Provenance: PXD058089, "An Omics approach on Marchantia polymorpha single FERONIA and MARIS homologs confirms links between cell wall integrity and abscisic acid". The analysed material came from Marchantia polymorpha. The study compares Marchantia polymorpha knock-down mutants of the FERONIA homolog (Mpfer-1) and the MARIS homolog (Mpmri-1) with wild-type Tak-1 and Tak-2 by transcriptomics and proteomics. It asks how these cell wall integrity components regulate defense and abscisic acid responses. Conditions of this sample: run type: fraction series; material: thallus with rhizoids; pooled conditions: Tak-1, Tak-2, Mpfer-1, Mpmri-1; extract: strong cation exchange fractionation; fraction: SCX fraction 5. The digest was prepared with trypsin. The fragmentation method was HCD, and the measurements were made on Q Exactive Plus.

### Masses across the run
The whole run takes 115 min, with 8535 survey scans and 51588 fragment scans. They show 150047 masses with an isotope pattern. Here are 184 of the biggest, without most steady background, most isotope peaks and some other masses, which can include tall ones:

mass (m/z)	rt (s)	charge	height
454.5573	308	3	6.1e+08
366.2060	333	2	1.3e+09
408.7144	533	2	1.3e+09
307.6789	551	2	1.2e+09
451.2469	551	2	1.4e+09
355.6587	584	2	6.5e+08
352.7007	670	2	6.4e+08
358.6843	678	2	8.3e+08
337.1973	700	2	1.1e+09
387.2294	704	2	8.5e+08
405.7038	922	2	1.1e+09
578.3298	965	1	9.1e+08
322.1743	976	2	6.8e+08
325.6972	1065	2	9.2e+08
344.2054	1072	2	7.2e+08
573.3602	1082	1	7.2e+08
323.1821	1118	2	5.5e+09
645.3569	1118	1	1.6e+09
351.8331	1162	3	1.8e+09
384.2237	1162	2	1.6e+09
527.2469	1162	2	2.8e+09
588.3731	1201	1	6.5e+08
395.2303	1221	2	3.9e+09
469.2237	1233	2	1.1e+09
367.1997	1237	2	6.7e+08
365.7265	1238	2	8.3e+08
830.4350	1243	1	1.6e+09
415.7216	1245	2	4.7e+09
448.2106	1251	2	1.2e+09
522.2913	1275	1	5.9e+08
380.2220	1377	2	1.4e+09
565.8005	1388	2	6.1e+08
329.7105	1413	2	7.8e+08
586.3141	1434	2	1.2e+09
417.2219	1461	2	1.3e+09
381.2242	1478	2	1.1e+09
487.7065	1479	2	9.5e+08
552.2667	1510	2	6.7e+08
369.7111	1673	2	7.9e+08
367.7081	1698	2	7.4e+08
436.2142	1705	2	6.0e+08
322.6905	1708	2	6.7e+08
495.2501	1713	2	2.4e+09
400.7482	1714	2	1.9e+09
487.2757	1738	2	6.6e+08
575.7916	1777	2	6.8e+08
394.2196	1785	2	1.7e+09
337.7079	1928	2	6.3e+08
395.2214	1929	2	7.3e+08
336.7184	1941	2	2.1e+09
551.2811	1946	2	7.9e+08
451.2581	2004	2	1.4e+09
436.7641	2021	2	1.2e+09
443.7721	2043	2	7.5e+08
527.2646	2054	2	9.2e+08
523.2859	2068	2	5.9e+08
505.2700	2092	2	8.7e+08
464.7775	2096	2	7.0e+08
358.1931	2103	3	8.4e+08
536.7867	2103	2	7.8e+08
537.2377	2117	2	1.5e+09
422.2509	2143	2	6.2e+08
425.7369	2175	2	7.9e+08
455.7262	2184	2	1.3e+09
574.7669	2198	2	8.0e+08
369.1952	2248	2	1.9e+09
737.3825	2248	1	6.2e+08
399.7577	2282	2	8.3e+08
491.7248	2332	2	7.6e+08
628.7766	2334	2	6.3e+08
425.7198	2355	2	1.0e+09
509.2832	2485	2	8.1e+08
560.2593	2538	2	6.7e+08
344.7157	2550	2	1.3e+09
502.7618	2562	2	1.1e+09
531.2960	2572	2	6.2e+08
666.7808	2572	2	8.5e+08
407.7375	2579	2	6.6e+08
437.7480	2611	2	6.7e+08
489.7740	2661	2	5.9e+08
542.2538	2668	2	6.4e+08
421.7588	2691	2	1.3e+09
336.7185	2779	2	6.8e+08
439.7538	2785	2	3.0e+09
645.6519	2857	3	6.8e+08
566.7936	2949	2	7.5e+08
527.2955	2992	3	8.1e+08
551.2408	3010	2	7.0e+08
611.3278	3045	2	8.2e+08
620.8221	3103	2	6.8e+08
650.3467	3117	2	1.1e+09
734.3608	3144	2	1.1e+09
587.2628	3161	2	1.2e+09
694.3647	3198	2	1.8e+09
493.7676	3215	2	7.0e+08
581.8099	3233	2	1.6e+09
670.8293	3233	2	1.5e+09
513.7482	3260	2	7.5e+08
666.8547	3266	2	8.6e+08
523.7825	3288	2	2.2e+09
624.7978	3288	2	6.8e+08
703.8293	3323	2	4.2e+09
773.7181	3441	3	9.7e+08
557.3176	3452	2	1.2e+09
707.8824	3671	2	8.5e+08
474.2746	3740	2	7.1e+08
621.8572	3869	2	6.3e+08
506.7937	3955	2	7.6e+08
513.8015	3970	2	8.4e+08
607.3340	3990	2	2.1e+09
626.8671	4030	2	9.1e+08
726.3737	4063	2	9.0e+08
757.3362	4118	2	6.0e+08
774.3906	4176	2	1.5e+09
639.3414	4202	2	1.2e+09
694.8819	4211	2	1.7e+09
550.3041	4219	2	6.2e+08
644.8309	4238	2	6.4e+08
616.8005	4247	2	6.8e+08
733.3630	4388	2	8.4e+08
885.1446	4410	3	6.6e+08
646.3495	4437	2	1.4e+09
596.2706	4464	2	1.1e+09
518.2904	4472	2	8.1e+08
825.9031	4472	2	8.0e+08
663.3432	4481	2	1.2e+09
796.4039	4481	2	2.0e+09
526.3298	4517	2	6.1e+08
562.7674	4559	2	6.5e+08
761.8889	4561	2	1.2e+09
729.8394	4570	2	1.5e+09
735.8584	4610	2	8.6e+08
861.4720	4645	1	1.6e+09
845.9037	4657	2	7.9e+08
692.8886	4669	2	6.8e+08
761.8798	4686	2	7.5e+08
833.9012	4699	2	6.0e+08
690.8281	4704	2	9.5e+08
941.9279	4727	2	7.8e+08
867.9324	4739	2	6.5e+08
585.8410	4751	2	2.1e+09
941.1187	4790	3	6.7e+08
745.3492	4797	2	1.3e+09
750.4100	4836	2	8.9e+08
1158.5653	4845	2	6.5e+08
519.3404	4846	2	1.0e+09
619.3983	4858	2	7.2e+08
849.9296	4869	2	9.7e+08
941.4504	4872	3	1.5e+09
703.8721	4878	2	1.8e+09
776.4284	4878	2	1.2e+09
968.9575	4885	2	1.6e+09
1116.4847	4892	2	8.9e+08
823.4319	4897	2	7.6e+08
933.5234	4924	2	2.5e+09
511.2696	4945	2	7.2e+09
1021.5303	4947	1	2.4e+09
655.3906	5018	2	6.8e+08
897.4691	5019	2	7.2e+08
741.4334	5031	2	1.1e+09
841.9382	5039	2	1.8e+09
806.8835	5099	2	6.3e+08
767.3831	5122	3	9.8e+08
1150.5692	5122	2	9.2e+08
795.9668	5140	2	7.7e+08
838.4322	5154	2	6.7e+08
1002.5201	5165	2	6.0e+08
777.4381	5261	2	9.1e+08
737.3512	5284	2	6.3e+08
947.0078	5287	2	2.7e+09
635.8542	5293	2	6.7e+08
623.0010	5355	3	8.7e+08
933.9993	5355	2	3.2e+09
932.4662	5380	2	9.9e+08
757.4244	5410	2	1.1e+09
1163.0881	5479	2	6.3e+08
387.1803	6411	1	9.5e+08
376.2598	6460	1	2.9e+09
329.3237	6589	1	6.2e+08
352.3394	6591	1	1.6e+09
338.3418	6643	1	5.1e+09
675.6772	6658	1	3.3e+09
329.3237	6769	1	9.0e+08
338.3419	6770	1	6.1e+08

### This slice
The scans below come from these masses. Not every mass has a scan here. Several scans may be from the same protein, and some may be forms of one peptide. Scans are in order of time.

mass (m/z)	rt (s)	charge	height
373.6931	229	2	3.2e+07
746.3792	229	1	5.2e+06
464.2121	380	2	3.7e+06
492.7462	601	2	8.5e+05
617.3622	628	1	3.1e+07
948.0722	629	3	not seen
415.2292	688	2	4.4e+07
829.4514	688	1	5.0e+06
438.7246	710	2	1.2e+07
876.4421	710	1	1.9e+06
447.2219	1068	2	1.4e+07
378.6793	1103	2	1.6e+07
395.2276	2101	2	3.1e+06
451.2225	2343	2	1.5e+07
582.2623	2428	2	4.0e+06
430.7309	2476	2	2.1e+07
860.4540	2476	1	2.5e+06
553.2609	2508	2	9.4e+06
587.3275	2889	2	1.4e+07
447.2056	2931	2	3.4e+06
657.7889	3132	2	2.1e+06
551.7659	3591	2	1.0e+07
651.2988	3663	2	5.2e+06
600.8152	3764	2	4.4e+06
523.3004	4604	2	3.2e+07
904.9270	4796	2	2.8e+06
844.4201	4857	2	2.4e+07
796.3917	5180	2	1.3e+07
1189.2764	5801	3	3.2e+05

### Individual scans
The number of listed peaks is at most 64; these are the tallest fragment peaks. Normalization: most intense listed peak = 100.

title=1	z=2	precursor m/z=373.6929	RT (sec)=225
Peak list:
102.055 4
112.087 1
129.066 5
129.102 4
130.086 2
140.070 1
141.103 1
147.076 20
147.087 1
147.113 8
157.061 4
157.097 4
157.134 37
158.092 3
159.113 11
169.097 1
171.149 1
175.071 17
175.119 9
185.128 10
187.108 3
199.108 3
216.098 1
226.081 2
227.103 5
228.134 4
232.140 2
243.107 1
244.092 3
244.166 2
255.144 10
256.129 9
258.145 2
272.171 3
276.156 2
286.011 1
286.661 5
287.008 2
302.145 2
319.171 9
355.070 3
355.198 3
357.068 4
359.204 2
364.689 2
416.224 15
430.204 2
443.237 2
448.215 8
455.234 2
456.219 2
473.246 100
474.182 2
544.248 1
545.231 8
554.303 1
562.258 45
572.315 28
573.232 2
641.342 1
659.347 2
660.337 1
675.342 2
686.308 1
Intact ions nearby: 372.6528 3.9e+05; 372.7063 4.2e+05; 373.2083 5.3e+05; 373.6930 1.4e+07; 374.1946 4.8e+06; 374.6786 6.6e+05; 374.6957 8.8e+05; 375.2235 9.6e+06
What each peak is:
- 175.119: y1
- 272.171: y2
- 359.204: y3
- 416.224: y4
- 473.246: y5
- 572.315: y6
- 286.661: y6 2+
- 659.347: y7
- 175.071: b2
- 158.092: y1-NH3
- 255.144: y2-NH3
- 455.234: y5-H2O
- 456.219: y5-NH3
- 554.303: y6-H2O
- 641.342: y7-H2O
- 157.061: b2-H2O
- 256.129: b3-H2O
- 147.076: a2
- 364.689: precursor-H2O 2+
- 129.102: internal VG-CO
- 157.097: internal VG
- 159.113: internal SV-CO
- 169.097: internal SV-H2O
- 187.108: internal SV
- 112.087: immonium R-NH3
Leading candidate: SSVGGSPR 99%

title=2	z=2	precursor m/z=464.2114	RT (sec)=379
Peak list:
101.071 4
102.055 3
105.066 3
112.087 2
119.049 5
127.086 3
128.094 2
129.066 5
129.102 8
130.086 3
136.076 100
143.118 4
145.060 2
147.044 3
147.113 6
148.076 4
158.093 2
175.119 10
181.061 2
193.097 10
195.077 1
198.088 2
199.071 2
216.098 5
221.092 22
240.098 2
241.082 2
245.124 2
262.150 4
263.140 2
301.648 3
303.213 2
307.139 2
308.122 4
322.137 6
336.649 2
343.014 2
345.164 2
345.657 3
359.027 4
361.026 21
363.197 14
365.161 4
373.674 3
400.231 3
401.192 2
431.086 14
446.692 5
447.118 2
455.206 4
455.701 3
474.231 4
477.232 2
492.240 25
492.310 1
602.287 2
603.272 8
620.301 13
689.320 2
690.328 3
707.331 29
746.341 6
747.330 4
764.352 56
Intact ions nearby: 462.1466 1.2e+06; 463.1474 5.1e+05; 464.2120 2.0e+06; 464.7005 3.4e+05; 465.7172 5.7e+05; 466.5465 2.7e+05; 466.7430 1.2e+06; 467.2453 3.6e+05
What each peak is:
- 175.119: y1
- 262.150: y2
- 363.197: y3
- 492.240: y4
- 620.301: y5
- 707.331: y6
- 764.352: y7
- 221.092: b2
- 308.122: b3
- 158.093: y1-NH3
- 245.124: y2-NH3
- 474.231: y4-H2O
- 602.287: y5-H2O
- 603.272: y5-NH3
- 301.648: y5-H2O 2+
- 689.320: y6-H2O
- 345.164: y6-H2O 2+
- 345.657: y6-NH3 2+
- 746.341: y7-H2O
- 747.330: y7-NH3
- 373.674: y7-H2O 2+
- 193.097: a2
- 455.206: precursor-H2O 2+
- 455.701: precursor-NH3 2+
- 145.060: internal GS
- 198.088: internal SQ-H2O
- 216.098: internal SQ
- 101.071: immonium Q
- 102.055: immonium E
- 112.087: immonium R-NH3
- 136.076: immonium Y
Leading candidate: YGSQETSR 99%

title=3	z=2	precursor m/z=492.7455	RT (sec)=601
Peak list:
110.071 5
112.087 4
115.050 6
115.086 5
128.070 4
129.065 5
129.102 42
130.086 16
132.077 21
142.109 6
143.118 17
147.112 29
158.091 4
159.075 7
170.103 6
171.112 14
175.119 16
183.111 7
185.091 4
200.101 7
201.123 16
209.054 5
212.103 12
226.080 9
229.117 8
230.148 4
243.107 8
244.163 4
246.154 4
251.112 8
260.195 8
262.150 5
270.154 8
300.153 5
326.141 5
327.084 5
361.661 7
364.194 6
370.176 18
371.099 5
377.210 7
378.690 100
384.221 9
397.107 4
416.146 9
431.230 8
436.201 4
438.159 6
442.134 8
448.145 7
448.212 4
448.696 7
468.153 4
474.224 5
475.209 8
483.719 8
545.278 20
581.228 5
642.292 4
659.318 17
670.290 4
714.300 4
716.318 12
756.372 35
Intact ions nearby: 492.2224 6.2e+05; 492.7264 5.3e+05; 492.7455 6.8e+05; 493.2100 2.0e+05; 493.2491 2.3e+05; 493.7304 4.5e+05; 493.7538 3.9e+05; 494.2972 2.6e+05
What each peak is:
- 175.119: y1
- 246.154: y2
- 431.230: y4
- 545.278: y5
- 659.318: y6
- 756.372: y7
- 378.690: y7 2+
- 436.201: y8 2+
- 229.117: b2
- 158.091: y1-NH3
- 642.292: y6-NH3
- 370.176: y7-NH3 2+
- 201.123: a2
- 112.087: immonium R-NH3
Leading candidate: LDPNNGQAR 99%

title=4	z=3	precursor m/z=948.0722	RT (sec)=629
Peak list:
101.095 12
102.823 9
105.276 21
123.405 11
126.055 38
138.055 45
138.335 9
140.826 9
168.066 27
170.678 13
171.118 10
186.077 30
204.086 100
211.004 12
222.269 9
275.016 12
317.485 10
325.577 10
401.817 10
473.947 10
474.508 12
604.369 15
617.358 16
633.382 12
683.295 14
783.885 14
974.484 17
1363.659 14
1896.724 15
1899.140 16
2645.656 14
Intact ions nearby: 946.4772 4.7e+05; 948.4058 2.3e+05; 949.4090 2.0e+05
What each peak is: none made
Leading candidate: unknown

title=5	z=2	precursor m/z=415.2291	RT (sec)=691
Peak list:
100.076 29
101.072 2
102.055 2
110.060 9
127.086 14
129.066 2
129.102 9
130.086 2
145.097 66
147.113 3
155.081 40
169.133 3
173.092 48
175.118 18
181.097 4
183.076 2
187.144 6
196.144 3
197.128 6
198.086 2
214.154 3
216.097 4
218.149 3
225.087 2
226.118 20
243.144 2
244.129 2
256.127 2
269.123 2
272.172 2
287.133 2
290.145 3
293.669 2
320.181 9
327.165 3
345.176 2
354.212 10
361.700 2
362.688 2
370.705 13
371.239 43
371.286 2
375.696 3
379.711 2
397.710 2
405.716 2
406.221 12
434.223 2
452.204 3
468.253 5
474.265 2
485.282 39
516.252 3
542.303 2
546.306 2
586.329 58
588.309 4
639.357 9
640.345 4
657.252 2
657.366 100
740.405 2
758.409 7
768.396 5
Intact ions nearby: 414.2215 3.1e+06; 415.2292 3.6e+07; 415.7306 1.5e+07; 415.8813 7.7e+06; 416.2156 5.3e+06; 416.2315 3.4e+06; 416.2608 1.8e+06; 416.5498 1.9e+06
What each peak is:
- 175.118: y1
- 371.239: y3
- 485.282: y4
- 243.144: y4 2+
- 586.329: y5
- 293.669: y5 2+
- 657.366: y6
- 758.409: y7
- 379.711: y7 2+
- 173.092: b2
- 244.129: b3
- 345.176: b4
- 354.212: y3-NH3
- 468.253: y4-NH3
- 639.357: y6-H2O
- 640.345: y6-NH3
- 320.181: y6-H2O 2+
- 740.405: y7-H2O
- 370.705: y7-H2O 2+
- 155.081: b2-H2O
- 226.118: b3-H2O
- 327.165: b4-H2O
- 145.097: a2
- 406.221: precursor-H2O 2+
- 169.133: internal PV-CO
- 197.128: internal PV
- 198.086: internal TN-H2O
- 216.097: internal TN
- 269.123: internal ATN-H2O
- 287.133: internal ATN
Leading candidate: ATATNPVR 99%

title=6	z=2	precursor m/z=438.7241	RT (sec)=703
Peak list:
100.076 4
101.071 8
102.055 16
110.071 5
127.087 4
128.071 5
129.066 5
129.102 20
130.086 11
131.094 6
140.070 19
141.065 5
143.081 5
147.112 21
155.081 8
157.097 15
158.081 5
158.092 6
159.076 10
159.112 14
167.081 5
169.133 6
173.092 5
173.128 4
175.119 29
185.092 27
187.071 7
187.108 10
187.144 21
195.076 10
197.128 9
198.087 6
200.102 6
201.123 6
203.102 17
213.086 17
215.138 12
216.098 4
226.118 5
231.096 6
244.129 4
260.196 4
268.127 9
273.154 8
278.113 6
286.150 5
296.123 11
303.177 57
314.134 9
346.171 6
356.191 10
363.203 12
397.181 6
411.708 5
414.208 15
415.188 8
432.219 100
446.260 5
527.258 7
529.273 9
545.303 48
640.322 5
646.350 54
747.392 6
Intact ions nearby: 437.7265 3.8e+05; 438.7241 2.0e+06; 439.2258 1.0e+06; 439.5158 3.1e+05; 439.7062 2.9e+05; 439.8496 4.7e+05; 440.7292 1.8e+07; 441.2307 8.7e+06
What each peak is:
- 175.119: y1
- 303.177: y2
- 432.219: y3
- 545.303: y4
- 273.154: y4 2+
- 646.350: y5
- 747.392: y6
- 231.096: b2
- 158.092: y1-NH3
- 286.150: y2-NH3
- 414.208: y3-H2O
- 415.188: y3-NH3
- 213.086: b2-H2O
- 314.134: b3-H2O
- 102.055: a1
- 203.102: a2
- 187.144: internal TL-CO
- 197.128: internal TL-H2O
- 215.138: internal TL
- 101.071: immonium Q
Leading candidate: ETTLEQR 99%

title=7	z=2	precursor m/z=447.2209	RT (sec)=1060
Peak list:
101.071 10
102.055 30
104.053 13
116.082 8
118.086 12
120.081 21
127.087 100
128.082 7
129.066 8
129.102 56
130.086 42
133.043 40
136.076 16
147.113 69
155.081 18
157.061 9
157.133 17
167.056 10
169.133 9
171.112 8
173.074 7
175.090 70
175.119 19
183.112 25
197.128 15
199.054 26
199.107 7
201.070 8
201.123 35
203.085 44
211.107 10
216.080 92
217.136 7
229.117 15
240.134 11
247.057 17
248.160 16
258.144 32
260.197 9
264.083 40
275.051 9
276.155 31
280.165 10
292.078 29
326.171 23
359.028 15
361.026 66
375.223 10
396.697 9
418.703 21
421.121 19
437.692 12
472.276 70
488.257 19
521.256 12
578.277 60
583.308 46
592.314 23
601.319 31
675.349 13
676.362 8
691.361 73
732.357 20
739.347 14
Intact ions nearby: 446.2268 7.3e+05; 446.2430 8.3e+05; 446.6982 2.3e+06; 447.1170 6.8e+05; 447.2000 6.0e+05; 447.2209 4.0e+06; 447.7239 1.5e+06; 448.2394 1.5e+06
What each peak is:
- 147.113: y1
- 248.160: y2
- 521.256: y5
- 578.277: y6
- 691.361: y7
- 203.085: b2
- 129.102: y1-H2O
- 130.086: y1-NH3
- 175.090: a2
- 240.134: internal LGS-H2O
- 258.144: internal LGS
- 102.055: immonium E
- 104.053: immonium M
Leading candidate: AMLGSGETK 75%
Probable co-eluting peptide: C(cam)MEPVEK [z=2] - y2 276.155, b2 292.078, y3 375.223, b3 421.121, y4 472.276, y5 601.319, y6 732.357

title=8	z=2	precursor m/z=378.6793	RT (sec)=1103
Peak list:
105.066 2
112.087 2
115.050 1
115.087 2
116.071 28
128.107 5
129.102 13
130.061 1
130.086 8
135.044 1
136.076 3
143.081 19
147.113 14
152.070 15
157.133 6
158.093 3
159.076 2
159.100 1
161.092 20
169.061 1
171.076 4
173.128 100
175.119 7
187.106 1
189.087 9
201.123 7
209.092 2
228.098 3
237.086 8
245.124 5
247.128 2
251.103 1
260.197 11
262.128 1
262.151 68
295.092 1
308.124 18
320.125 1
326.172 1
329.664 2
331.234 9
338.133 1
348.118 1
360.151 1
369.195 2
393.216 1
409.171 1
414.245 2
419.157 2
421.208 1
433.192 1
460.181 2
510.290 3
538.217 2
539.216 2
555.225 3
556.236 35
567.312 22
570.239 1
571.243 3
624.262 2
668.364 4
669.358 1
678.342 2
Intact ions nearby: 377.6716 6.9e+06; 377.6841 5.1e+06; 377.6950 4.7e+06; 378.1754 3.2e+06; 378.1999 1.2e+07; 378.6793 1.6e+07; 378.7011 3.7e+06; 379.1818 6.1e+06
What each peak is: none made
Leading candidate: no confident match

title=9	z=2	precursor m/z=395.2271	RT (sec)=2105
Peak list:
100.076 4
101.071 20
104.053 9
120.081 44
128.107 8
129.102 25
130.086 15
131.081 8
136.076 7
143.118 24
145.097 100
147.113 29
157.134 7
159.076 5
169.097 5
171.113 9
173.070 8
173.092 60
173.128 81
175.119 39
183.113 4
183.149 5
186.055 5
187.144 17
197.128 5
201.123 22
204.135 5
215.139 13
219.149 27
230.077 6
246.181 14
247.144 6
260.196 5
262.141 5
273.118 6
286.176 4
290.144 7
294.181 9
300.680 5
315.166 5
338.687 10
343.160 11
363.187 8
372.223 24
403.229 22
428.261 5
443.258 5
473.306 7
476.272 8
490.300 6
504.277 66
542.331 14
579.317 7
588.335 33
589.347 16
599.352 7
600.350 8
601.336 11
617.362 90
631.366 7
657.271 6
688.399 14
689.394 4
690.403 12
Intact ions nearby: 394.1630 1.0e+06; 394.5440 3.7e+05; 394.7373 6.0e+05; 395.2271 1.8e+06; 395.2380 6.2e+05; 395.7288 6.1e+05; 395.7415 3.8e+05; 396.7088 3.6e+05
What each peak is:
- 175.119: y1
- 290.144: y2
- 403.229: y3
- 504.277: y4
- 617.362: y5
- 688.399: y6
- 173.092: b2
- 286.176: b3
- 273.118: y2-NH3
- 599.352: y5-H2O
- 145.097: a2
Leading candidate: TALTLDR 95%

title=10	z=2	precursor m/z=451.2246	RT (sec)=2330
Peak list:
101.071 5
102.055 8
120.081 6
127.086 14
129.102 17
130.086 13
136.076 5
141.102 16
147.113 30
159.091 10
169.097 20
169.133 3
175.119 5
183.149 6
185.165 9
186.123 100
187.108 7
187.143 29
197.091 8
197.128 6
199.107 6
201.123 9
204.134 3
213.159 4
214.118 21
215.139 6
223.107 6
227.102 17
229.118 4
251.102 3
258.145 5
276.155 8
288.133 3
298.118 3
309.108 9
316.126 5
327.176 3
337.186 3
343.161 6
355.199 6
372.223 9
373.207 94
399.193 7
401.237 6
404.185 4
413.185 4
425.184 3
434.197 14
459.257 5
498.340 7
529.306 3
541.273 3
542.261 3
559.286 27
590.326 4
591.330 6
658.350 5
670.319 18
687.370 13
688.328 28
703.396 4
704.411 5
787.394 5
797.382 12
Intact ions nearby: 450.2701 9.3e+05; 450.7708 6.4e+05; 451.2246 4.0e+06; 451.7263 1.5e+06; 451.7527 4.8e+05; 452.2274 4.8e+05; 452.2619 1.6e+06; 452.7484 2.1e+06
What each peak is:
- 147.113: y1
- 276.155: y2
- 373.207: y3
- 559.286: y4
- 688.328: y5
- 787.394: y6
- 214.118: b2
- 343.161: b3
- 129.102: y1-H2O
- 130.086: y1-NH3
- 258.145: y2-H2O
- 355.199: y3-H2O
- 541.273: y4-H2O
- 542.261: y4-NH3
- 670.319: y5-H2O
- 197.091: b2-NH3
- 186.123: a2
- 199.107: internal PE-CO
- 201.123: internal VE-CO
- 227.102: internal PE
- 229.118: internal VE
- 288.133: internal EW-CO
- 298.118: internal EW-H2O
- 316.126: internal EW
- 102.055: immonium E
- 159.091: immonium W
Leading candidate: NVEWPEK 99%

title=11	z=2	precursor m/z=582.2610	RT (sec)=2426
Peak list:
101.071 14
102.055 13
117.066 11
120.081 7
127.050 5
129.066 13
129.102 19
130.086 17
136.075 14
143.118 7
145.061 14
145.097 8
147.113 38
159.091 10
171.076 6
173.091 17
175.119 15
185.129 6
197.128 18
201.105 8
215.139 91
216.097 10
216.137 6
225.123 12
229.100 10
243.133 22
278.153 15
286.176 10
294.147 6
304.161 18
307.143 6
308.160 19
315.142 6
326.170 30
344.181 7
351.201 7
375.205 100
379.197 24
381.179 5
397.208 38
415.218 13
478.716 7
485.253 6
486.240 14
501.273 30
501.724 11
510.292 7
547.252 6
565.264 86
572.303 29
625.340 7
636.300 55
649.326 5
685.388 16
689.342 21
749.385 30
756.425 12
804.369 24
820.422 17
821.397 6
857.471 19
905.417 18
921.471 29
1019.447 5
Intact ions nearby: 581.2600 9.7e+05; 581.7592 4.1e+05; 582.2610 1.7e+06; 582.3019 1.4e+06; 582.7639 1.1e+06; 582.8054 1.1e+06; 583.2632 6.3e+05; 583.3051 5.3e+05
What each peak is:
- 147.113: y1
- 278.153: y2
- 375.205: y3
- 689.342: y5
- 804.369: y6
- 905.417: y7
- 145.061: b2
- 129.102: y1-H2O
- 130.086: y1-NH3
- 485.253: y4-H2O
- 486.240: y4-NH3
- 501.724: y8-NH3 2+
- 127.050: b2-H2O
- 117.066: a2
- 101.071: immonium Q
- 159.091: immonium W
Leading candidate: GSNTDWQPMK 99%

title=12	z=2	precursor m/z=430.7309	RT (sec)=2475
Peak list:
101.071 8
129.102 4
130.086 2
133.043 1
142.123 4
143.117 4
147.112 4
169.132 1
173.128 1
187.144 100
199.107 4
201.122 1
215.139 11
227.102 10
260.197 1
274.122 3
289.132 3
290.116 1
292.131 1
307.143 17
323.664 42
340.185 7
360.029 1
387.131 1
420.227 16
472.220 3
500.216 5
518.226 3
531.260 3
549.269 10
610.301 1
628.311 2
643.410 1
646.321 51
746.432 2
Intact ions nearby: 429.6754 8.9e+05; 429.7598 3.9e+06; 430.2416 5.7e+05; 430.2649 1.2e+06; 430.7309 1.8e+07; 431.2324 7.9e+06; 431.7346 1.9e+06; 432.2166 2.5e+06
What each peak is:
- 147.112: y1
- 307.143: y2
- 420.227: y3
- 549.269: y4
- 646.321: y5
- 323.664: y5 2+
- 215.139: b2
- 129.102: y1-H2O
- 130.086: y1-NH3
- 289.132: y2-H2O
- 290.116: y2-NH3
- 531.260: y4-H2O
- 628.311: y5-H2O
- 187.144: a2
- 199.107: internal PE-CO
- 227.102: internal PE
- 274.122: internal LC(cam)
- 340.185: internal IPE
- 500.216: internal PELC(cam)
- 133.043: immonium C(cam)
Leading candidate: TIPELC(cam)K 98%

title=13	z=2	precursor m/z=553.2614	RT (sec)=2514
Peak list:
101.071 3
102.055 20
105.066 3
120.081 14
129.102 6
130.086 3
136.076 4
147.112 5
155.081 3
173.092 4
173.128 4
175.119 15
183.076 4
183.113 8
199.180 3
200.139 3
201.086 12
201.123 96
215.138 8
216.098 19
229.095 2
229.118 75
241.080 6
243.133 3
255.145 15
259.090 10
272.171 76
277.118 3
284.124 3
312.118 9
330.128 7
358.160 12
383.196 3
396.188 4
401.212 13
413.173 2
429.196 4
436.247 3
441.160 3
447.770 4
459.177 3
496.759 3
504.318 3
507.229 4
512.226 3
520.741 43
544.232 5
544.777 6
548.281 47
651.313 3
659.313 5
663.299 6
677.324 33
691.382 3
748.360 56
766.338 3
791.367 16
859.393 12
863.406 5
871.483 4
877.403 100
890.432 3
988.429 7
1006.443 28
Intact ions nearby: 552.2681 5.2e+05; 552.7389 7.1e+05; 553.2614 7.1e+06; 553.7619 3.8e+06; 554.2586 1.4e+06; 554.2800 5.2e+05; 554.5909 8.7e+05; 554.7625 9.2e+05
What each peak is:
- 175.119: y1
- 272.171: y2
- 401.212: y3
- 548.281: y4
- 677.324: y5
- 748.360: y6
- 877.403: y7
- 1006.443: y8
- 229.118: b2
- 358.160: b3
- 429.196: b4
- 255.145: y2-NH3
- 659.313: y5-H2O
- 859.393: y7-H2O
- 988.429: y8-H2O
- 201.123: a2
- 173.092: internal EA-CO
- 183.076: internal EA-H2O
- 201.086: internal EA
- 241.080: internal EE-H2O
- 259.090: internal EE
- 277.118: internal EF
- 312.118: internal EEA-H2O
- 330.128: internal EEA
- 102.055: immonium E
- 120.081: immonium F
Leading candidate: VEEAEFEPR 99%

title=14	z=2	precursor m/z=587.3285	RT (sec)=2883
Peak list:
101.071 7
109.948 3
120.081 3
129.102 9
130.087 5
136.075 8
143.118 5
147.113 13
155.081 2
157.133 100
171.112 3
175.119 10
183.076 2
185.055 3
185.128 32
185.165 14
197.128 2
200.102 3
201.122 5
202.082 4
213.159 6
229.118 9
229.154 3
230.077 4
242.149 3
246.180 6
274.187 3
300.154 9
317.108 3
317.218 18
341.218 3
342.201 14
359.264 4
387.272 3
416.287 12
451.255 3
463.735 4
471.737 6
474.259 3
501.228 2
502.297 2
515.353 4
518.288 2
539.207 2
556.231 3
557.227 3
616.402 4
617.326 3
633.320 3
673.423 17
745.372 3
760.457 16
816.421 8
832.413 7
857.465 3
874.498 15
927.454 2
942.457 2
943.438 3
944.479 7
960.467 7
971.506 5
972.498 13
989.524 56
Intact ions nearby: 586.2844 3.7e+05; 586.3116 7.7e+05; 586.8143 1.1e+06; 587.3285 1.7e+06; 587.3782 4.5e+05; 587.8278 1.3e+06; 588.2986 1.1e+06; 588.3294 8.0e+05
What each peak is:
- 147.113: y1
- 317.218: y3
- 416.287: y4
- 515.353: y5
- 616.402: y6
- 673.423: y7
- 760.457: y8
- 874.498: y9
- 989.524: y10
- 185.128: b2
- 300.154: b3
- 501.228: b5
- 129.102: y1-H2O
- 130.087: y1-NH3
- 857.465: y9-NH3
- 971.506: y10-H2O
- 972.498: y10-NH3
- 157.133: a2
- 143.118: internal GI-CO
- 171.112: internal GI
- 201.122: internal TV
- 202.082: internal NS
- 229.118: internal ID
- 230.077: internal DN
- 317.108: internal DNS
Leading candidate: AIDNSGTVVGIK 99%

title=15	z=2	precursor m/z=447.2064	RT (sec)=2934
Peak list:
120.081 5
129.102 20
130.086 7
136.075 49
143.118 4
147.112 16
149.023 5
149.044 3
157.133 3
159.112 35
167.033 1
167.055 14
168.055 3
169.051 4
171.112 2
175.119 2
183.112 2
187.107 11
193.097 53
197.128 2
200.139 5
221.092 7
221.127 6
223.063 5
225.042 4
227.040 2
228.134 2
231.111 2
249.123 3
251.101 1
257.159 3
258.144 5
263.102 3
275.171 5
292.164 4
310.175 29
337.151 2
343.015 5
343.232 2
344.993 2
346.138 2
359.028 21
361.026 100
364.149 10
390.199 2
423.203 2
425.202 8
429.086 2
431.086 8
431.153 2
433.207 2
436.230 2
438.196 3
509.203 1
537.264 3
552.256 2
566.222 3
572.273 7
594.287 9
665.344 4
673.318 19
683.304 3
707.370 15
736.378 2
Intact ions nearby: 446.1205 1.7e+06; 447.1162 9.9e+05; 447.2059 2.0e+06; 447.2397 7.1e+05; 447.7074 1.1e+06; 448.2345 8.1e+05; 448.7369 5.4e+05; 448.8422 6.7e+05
What each peak is:
- 147.112: y1
- 310.175: y2
- 425.202: y3
- 572.273: y4
- 673.318: y5
- 221.092: b2
- 129.102: y1-H2O
- 130.086: y1-NH3
- 292.164: y2-H2O
- 566.222: b5-H2O
- 193.097: a2
- 438.196: precursor-H2O 2+
- 346.138: internal TFD-H2O
- 364.149: internal TFD
- 120.081: immonium F
- 136.075: immonium Y
Leading candidate: GYTFDYK 99%
Probable co-eluting peptide: SVLGFDQK [z=2] - b2 187.107, y2 275.171, y3 390.199, y4 537.264, y5 594.287, y6 707.370

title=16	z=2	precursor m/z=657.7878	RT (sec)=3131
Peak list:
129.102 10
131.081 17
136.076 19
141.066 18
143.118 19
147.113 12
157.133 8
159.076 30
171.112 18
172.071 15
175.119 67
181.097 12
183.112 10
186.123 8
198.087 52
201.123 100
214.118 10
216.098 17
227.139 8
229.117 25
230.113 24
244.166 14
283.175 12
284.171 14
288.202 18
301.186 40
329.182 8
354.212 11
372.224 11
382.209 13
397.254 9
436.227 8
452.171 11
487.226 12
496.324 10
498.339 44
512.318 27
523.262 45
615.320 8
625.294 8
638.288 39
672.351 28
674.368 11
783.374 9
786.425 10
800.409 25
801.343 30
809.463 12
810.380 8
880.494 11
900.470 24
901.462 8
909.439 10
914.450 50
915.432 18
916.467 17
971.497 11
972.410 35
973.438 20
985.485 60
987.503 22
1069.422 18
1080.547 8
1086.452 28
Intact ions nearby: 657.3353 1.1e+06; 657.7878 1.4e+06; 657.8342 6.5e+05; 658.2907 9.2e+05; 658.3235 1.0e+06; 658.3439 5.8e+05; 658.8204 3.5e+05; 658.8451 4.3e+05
What each peak is:
- 175.119: y1
- 436.227: y3
- 523.262: y4
- 638.288: y5
- 801.343: y6
- 972.410: y8
- 1086.452: y9
- 229.117: b2
- 1069.422: y9-NH3
- 201.123: a2
- 136.076: immonium Y
Leading candidate: DLNGNYDSFNR 99%

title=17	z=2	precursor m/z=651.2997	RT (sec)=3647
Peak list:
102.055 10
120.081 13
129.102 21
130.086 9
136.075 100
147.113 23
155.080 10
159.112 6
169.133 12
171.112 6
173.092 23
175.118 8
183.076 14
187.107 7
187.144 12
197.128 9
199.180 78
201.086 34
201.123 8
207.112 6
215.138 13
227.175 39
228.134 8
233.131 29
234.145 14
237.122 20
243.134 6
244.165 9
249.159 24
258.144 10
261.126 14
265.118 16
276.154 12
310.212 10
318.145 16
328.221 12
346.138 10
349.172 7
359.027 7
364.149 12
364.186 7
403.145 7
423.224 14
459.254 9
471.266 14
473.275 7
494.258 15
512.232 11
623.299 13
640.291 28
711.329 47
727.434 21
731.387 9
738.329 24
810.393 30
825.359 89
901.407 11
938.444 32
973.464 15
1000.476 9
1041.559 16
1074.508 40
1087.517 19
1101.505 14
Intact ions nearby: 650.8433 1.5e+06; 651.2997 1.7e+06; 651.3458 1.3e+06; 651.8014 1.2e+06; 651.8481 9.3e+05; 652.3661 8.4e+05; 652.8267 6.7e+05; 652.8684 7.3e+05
What each peak is:
- 147.113: y1
- 276.154: y2
- 423.224: y3
- 494.258: y4
- 623.299: y5
- 738.329: y6
- 825.359: y7
- 938.444: y8
- 1101.505: y9
- 201.086: b2
- 364.149: b3
- 129.102: y1-H2O
- 130.086: y1-NH3
- 258.144: y2-H2O
- 183.076: b2-H2O
- 346.138: b3-H2O
- 102.055: a1
- 173.092: a2
- 364.186: internal YLS
- 403.145: internal SDEA
- 120.081: immonium F
- 136.075: immonium Y
Leading candidate: EAYLSDEAFEK 99%

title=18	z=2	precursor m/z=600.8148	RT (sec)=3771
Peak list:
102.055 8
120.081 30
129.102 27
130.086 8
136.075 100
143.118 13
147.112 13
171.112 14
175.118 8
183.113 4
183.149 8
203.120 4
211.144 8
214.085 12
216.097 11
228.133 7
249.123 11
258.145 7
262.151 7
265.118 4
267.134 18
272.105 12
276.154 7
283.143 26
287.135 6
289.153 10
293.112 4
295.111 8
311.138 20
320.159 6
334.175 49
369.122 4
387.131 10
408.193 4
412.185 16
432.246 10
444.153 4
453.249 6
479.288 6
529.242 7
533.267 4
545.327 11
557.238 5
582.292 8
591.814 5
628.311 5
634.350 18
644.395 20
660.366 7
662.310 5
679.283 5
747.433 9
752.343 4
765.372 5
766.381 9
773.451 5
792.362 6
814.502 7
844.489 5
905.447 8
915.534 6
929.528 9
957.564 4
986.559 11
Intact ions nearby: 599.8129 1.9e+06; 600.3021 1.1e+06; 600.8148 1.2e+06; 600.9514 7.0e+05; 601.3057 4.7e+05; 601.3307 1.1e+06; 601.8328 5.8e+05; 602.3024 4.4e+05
What each peak is:
- 147.112: y1
- 276.154: y2
- 432.246: y4
- 545.327: y5
- 644.395: y6
- 814.502: y8
- 929.528: y9
- 272.105: b2
- 387.131: b3
- 444.153: b4
- 557.238: b5
- 129.102: y1-H2O
- 130.086: y1-NH3
- 258.145: y2-H2O
- 369.122: b3-H2O
- 529.242: a5
- 591.814: precursor-H2O 2+
- 102.055: immonium E
Leading candidate: C(pyrocam)KDGIVLGVEK 40%

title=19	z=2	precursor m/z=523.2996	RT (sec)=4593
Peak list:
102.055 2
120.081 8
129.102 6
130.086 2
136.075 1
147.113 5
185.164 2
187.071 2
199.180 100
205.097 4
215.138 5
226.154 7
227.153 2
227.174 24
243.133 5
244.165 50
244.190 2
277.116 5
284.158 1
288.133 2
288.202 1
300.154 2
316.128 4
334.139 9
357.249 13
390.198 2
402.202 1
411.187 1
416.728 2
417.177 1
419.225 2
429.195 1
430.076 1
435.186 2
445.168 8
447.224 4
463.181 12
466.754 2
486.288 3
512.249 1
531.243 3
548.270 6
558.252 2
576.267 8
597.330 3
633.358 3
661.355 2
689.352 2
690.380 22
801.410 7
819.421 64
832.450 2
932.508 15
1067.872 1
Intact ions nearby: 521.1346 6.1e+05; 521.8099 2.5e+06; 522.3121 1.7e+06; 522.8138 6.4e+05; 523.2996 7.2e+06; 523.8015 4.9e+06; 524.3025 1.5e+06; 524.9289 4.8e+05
What each peak is:
- 147.113: y1
- 244.165: y2
- 357.249: y3
- 486.288: y4
- 633.358: y5
- 690.380: y6
- 819.421: y7
- 932.508: y8
- 466.754: y8 2+
- 227.174: b2
- 689.352: b6
- 129.102: y1-H2O
- 130.086: y1-NH3
- 226.154: y2-H2O
- 801.410: y7-H2O
- 199.180: a2
- 661.355: a6
- 187.071: internal EG
- 205.097: internal GF
- 215.138: internal IE-CO
- 243.133: internal IE
- 277.116: internal FE
- 300.154: internal IEG
- 316.128: internal EGF-H2O
- 334.139: internal EGF
- 390.198: internal FEL
- 447.224: internal IEGF
- 463.181: internal EGFE
- 102.055: immonium E
- 120.081: immonium F
Leading candidate: IIEGFELPK 99%

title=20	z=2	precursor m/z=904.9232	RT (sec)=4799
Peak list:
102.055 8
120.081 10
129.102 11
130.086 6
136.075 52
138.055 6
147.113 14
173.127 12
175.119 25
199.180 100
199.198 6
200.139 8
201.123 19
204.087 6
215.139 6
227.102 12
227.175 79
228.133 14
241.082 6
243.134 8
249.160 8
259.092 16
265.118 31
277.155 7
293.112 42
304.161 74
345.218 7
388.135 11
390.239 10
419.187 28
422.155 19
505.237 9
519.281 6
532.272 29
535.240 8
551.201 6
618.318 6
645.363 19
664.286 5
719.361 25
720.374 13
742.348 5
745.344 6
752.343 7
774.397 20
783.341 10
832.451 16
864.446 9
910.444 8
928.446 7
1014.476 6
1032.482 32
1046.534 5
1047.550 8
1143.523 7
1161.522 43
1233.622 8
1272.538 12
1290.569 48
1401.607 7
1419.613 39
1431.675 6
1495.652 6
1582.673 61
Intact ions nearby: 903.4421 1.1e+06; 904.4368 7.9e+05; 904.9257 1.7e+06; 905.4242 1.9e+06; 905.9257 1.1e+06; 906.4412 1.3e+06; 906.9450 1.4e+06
What each peak is:
- 175.119: y1
- 304.161: y2
- 419.187: y3
- 532.272: y4
- 774.397: y6
- 1032.482: y8
- 1161.522: y9
- 1290.569: y10
- 1419.613: y11
- 1582.673: y12
- 227.175: b2
- 390.239: b3
- 519.281: b4
- 1014.476: y8-H2O
- 1143.523: y9-H2O
- 1401.607: y11-H2O
- 199.180: a2
- 215.139: internal EI-CO
- 241.082: internal EE-H2O
- 243.134: internal EI
- 249.160: internal IY-CO
- 259.092: internal EE
- 265.118: internal YE-CO
- 277.155: internal IY
- 293.112: internal YE
- 388.135: internal EEE
- 422.155: internal YEE
- 535.240: internal IYEE
- 551.201: internal YEEE
- 102.055: immonium E
- 136.075: immonium Y
Leading candidate: IIYEEEEEEILDER 99%

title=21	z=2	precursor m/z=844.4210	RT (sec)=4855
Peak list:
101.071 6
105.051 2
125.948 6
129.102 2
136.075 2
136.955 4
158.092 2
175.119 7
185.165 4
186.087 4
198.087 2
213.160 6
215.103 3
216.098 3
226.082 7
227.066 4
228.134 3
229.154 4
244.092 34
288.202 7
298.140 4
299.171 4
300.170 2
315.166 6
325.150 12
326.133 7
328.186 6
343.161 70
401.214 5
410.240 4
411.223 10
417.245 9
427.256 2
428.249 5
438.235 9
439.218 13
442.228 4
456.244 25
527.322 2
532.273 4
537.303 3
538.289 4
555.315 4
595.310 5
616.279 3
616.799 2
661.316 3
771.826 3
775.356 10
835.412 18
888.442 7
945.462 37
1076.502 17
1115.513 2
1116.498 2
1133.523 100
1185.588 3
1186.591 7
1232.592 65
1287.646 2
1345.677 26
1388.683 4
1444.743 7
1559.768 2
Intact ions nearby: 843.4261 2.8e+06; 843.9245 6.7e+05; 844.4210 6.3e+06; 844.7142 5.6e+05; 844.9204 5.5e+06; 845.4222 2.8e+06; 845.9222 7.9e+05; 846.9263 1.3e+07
What each peak is:
- 175.119: y1
- 288.202: y2
- 417.245: y3
- 532.273: y4
- 661.316: y5
- 775.356: y6
- 888.442: y7
- 945.462: y8
- 1076.502: y9
- 1133.523: y10
- 1232.592: y11
- 616.799: y11 2+
- 1345.677: y12
- 1444.743: y13
- 1559.768: y14
- 244.092: b2
- 343.161: b3
- 456.244: b4
- 555.315: b5
- 158.092: y1-NH3
- 1115.513: y10-H2O
- 1116.498: y10-NH3
- 226.082: b2-H2O
- 227.066: b2-NH3
- 325.150: b3-H2O
- 326.133: b3-NH3
- 438.235: b4-H2O
- 439.218: b4-NH3
- 537.303: b5-H2O
- 538.289: b5-NH3
- 595.310: b6-NH3
- 101.071: a1
- 216.098: a2
- 315.166: a3
- 428.249: a4
- 835.412: precursor-H2O 2+
- 185.165: internal VI-CO
- 213.160: internal VI
- 215.103: internal DV
- 228.134: internal LN
- 328.186: internal DVI
- 427.256: internal DVIV
Leading candidate: QDVIVGMGLNEDELR 99%

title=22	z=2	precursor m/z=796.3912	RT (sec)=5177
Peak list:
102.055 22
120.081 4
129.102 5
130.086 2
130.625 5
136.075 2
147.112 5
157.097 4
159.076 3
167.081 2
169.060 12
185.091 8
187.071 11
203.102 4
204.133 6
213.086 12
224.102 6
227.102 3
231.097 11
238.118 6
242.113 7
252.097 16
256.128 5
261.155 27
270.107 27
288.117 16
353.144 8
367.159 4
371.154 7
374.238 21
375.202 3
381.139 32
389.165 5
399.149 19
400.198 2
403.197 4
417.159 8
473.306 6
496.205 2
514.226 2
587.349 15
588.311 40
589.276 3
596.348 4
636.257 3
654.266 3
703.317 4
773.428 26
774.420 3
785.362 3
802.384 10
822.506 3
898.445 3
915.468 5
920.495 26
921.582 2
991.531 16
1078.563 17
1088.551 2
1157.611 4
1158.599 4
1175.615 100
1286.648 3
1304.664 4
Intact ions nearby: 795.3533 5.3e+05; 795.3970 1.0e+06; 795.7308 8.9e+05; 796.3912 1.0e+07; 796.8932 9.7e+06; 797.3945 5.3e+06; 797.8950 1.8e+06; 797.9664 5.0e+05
What each peak is:
- 147.112: y1
- 204.133: y2
- 261.155: y3
- 374.238: y4
- 473.306: y5
- 587.349: y6
- 773.428: y7
- 920.495: y8
- 991.531: y9
- 1078.563: y10
- 1175.615: y11
- 588.311: y11 2+
- 1304.664: y12
- 187.071: b2
- 288.117: b3
- 417.159: b4
- 129.102: y1-H2O
- 130.086: y1-NH3
- 1157.611: y11-H2O
- 1158.599: y11-NH3
- 1286.648: y12-H2O
- 169.060: b2-H2O
- 270.107: b3-H2O
- 399.149: b4-H2O
- 496.205: b5-H2O
- 654.266: b7-H2O
- 102.055: a1
- 159.076: a2
- 389.165: a4
- 157.097: internal PS-CO
- 167.081: internal PS-H2O
- 185.091: internal PS
- 203.102: internal TE-CO
- 213.086: internal TE-H2O
- 227.102: internal EP
- 231.097: internal TE
- 238.118: internal PSA-H2O
- 256.128: internal PSA
- 400.198: internal WNV
- 403.197: internal PSAF
- 589.276: internal PSAFW
- 703.317: internal PSAFWN
- 120.081: immonium F
Leading candidate: EGTEPSAFWNVLGGK 99%

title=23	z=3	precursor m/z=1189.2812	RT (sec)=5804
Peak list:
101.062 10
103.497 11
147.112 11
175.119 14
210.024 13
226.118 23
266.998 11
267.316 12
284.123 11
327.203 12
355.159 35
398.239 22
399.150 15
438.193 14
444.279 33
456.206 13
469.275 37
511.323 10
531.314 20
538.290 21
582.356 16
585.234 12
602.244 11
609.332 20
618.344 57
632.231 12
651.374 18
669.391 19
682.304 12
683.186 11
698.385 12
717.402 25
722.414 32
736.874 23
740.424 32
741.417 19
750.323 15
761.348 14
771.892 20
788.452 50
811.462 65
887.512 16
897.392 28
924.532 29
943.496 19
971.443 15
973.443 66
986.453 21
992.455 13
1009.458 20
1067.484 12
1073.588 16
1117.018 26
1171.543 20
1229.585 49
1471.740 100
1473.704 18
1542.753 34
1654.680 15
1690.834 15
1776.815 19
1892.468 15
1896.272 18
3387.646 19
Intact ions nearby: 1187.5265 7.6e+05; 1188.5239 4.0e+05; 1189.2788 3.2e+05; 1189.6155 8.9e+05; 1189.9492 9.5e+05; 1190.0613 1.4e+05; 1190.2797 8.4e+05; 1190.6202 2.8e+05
What each peak is:
- 147.112: y1
- 444.279: y4
- 531.314: y5
- 618.344: y6
- 717.402: y7
- 788.452: y8
- 887.512: y9
- 1073.588: y10
- 1471.740: y14
- 1542.753: y15
- 771.892: y15 2+
- 327.203: b4
- 398.239: b5
- 469.275: b6
- 582.356: b7
- 669.391: b8
- 740.424: b9
- 811.462: b10
- 651.374: b8-H2O
- 722.414: b9-H2O
- 226.118: internal QP
- 284.123: internal APD
- 355.159: internal QPE
- 399.150: internal PDAD
- 456.206: internal PEQT
Leading candidate: AAALAALSAALGQPQPEQTSFAPDADWVAVSSPSIK 90%

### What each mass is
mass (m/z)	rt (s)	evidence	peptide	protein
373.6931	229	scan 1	SSVGGSPR	HP domain-containing protein (A0AAF6ATW4)
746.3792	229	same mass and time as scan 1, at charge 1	SSVGGSPR	HP domain-containing protein (A0AAF6ATW4)
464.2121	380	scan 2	YGSQETSR	Uncharacterized protein (A0A176WGK5)
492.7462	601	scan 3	LDPNNGQAR	Uncharacterized protein (A0A176WGK5)
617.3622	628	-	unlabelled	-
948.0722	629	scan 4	unlabelled	-
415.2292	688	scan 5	ATATNPVR	HP domain-containing protein (A0AAF6ATW4)
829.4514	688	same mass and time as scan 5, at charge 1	ATATNPVR	HP domain-containing protein (A0AAF6ATW4)
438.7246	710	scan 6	ETTLEQR	HP domain-containing protein (A0AAF6ATW4)
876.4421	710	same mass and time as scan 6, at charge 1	ETTLEQR	HP domain-containing protein (A0AAF6ATW4)
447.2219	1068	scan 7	AMLGSGETK (uncertain)	Expansin (A0AAF6B727), if the peptide is right
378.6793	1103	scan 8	unlabelled	-
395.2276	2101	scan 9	TALTLDR	Uncharacterized protein (A0A176WGK5)
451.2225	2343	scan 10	NVEWPEK	Methyltransferase type 11 domain-containing protein (A0A176WD37)
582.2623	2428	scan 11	GSNTDWQPMK	Expansin (A0AAF6B727)
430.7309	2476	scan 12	TIPELC(cam)K	HP domain-containing protein (A0AAF6ATW4)
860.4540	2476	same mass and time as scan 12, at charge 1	TIPELC(cam)K	HP domain-containing protein (A0AAF6ATW4)
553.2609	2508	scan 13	VEEAEFEPR	HP domain-containing protein (A0AAF6ATW4)
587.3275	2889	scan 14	AIDNSGTVVGIK	Proteasome subunit alpha type (A0A2R6XN50)
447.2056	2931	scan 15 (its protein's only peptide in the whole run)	GYTFDYK	Dirigent protein (A0A176W8F6) (rests on one peptide)
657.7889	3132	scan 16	DLNGNYDSFNR	Uncharacterized protein (A0A176WGK5)
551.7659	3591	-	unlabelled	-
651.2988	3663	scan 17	EAYLSDEAFEK	HP domain-containing protein (A0AAF6ATW4)
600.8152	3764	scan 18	C(pyrocam)KDGIVLGVEK (only a guess)	Proteasome subunit alpha type (A0A2R6XN50), if the peptide is right
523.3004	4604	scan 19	IIEGFELPK	HP domain-containing protein (A0AAF6ATW4)
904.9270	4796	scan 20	IIYEEEEEEILDER	Uncharacterized protein (A0A176WGK5)
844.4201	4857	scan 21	QDVIVGMGLNEDELR	Methyltransferase type 11 domain-containing protein (A0A176WD37)
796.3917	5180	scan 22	EGTEPSAFWNVLGGK	HP domain-containing protein (A0AAF6ATW4)
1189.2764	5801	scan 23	AAALAALSAALGQPQPEQTSFAPDADWVAVSSPSIK	HP domain-containing protein (A0AAF6ATW4)

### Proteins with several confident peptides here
- Scans 1, 5, 6, 12, 13, 17, 19, 22 and 23: 9 peptides of HP domain-containing protein (Mp_1g24640, A0AAF6ATW4). These scans cover residues 132-140, 324-330, 355-363, 524-530, 604-618, 792-799, 813-848, 882-889 and 897-907 of its 934 residues.
- Scans 2, 3, 9, 16 and 20: 5 peptides of Uncharacterized protein (AXG93_3017s1310, A0A176WGK5). These scans cover residues 780-787, 800-813, 842-852, 1083-1089 and 1185-1193 of its 1229 residues.
- Scans 10 and 21: 2 peptides of Methyltransferase type 11 domain-containing protein (AXG93_1502s1280, A0A176WD37). These scans cover residues 77-83 and 155-169 of its 294 residues.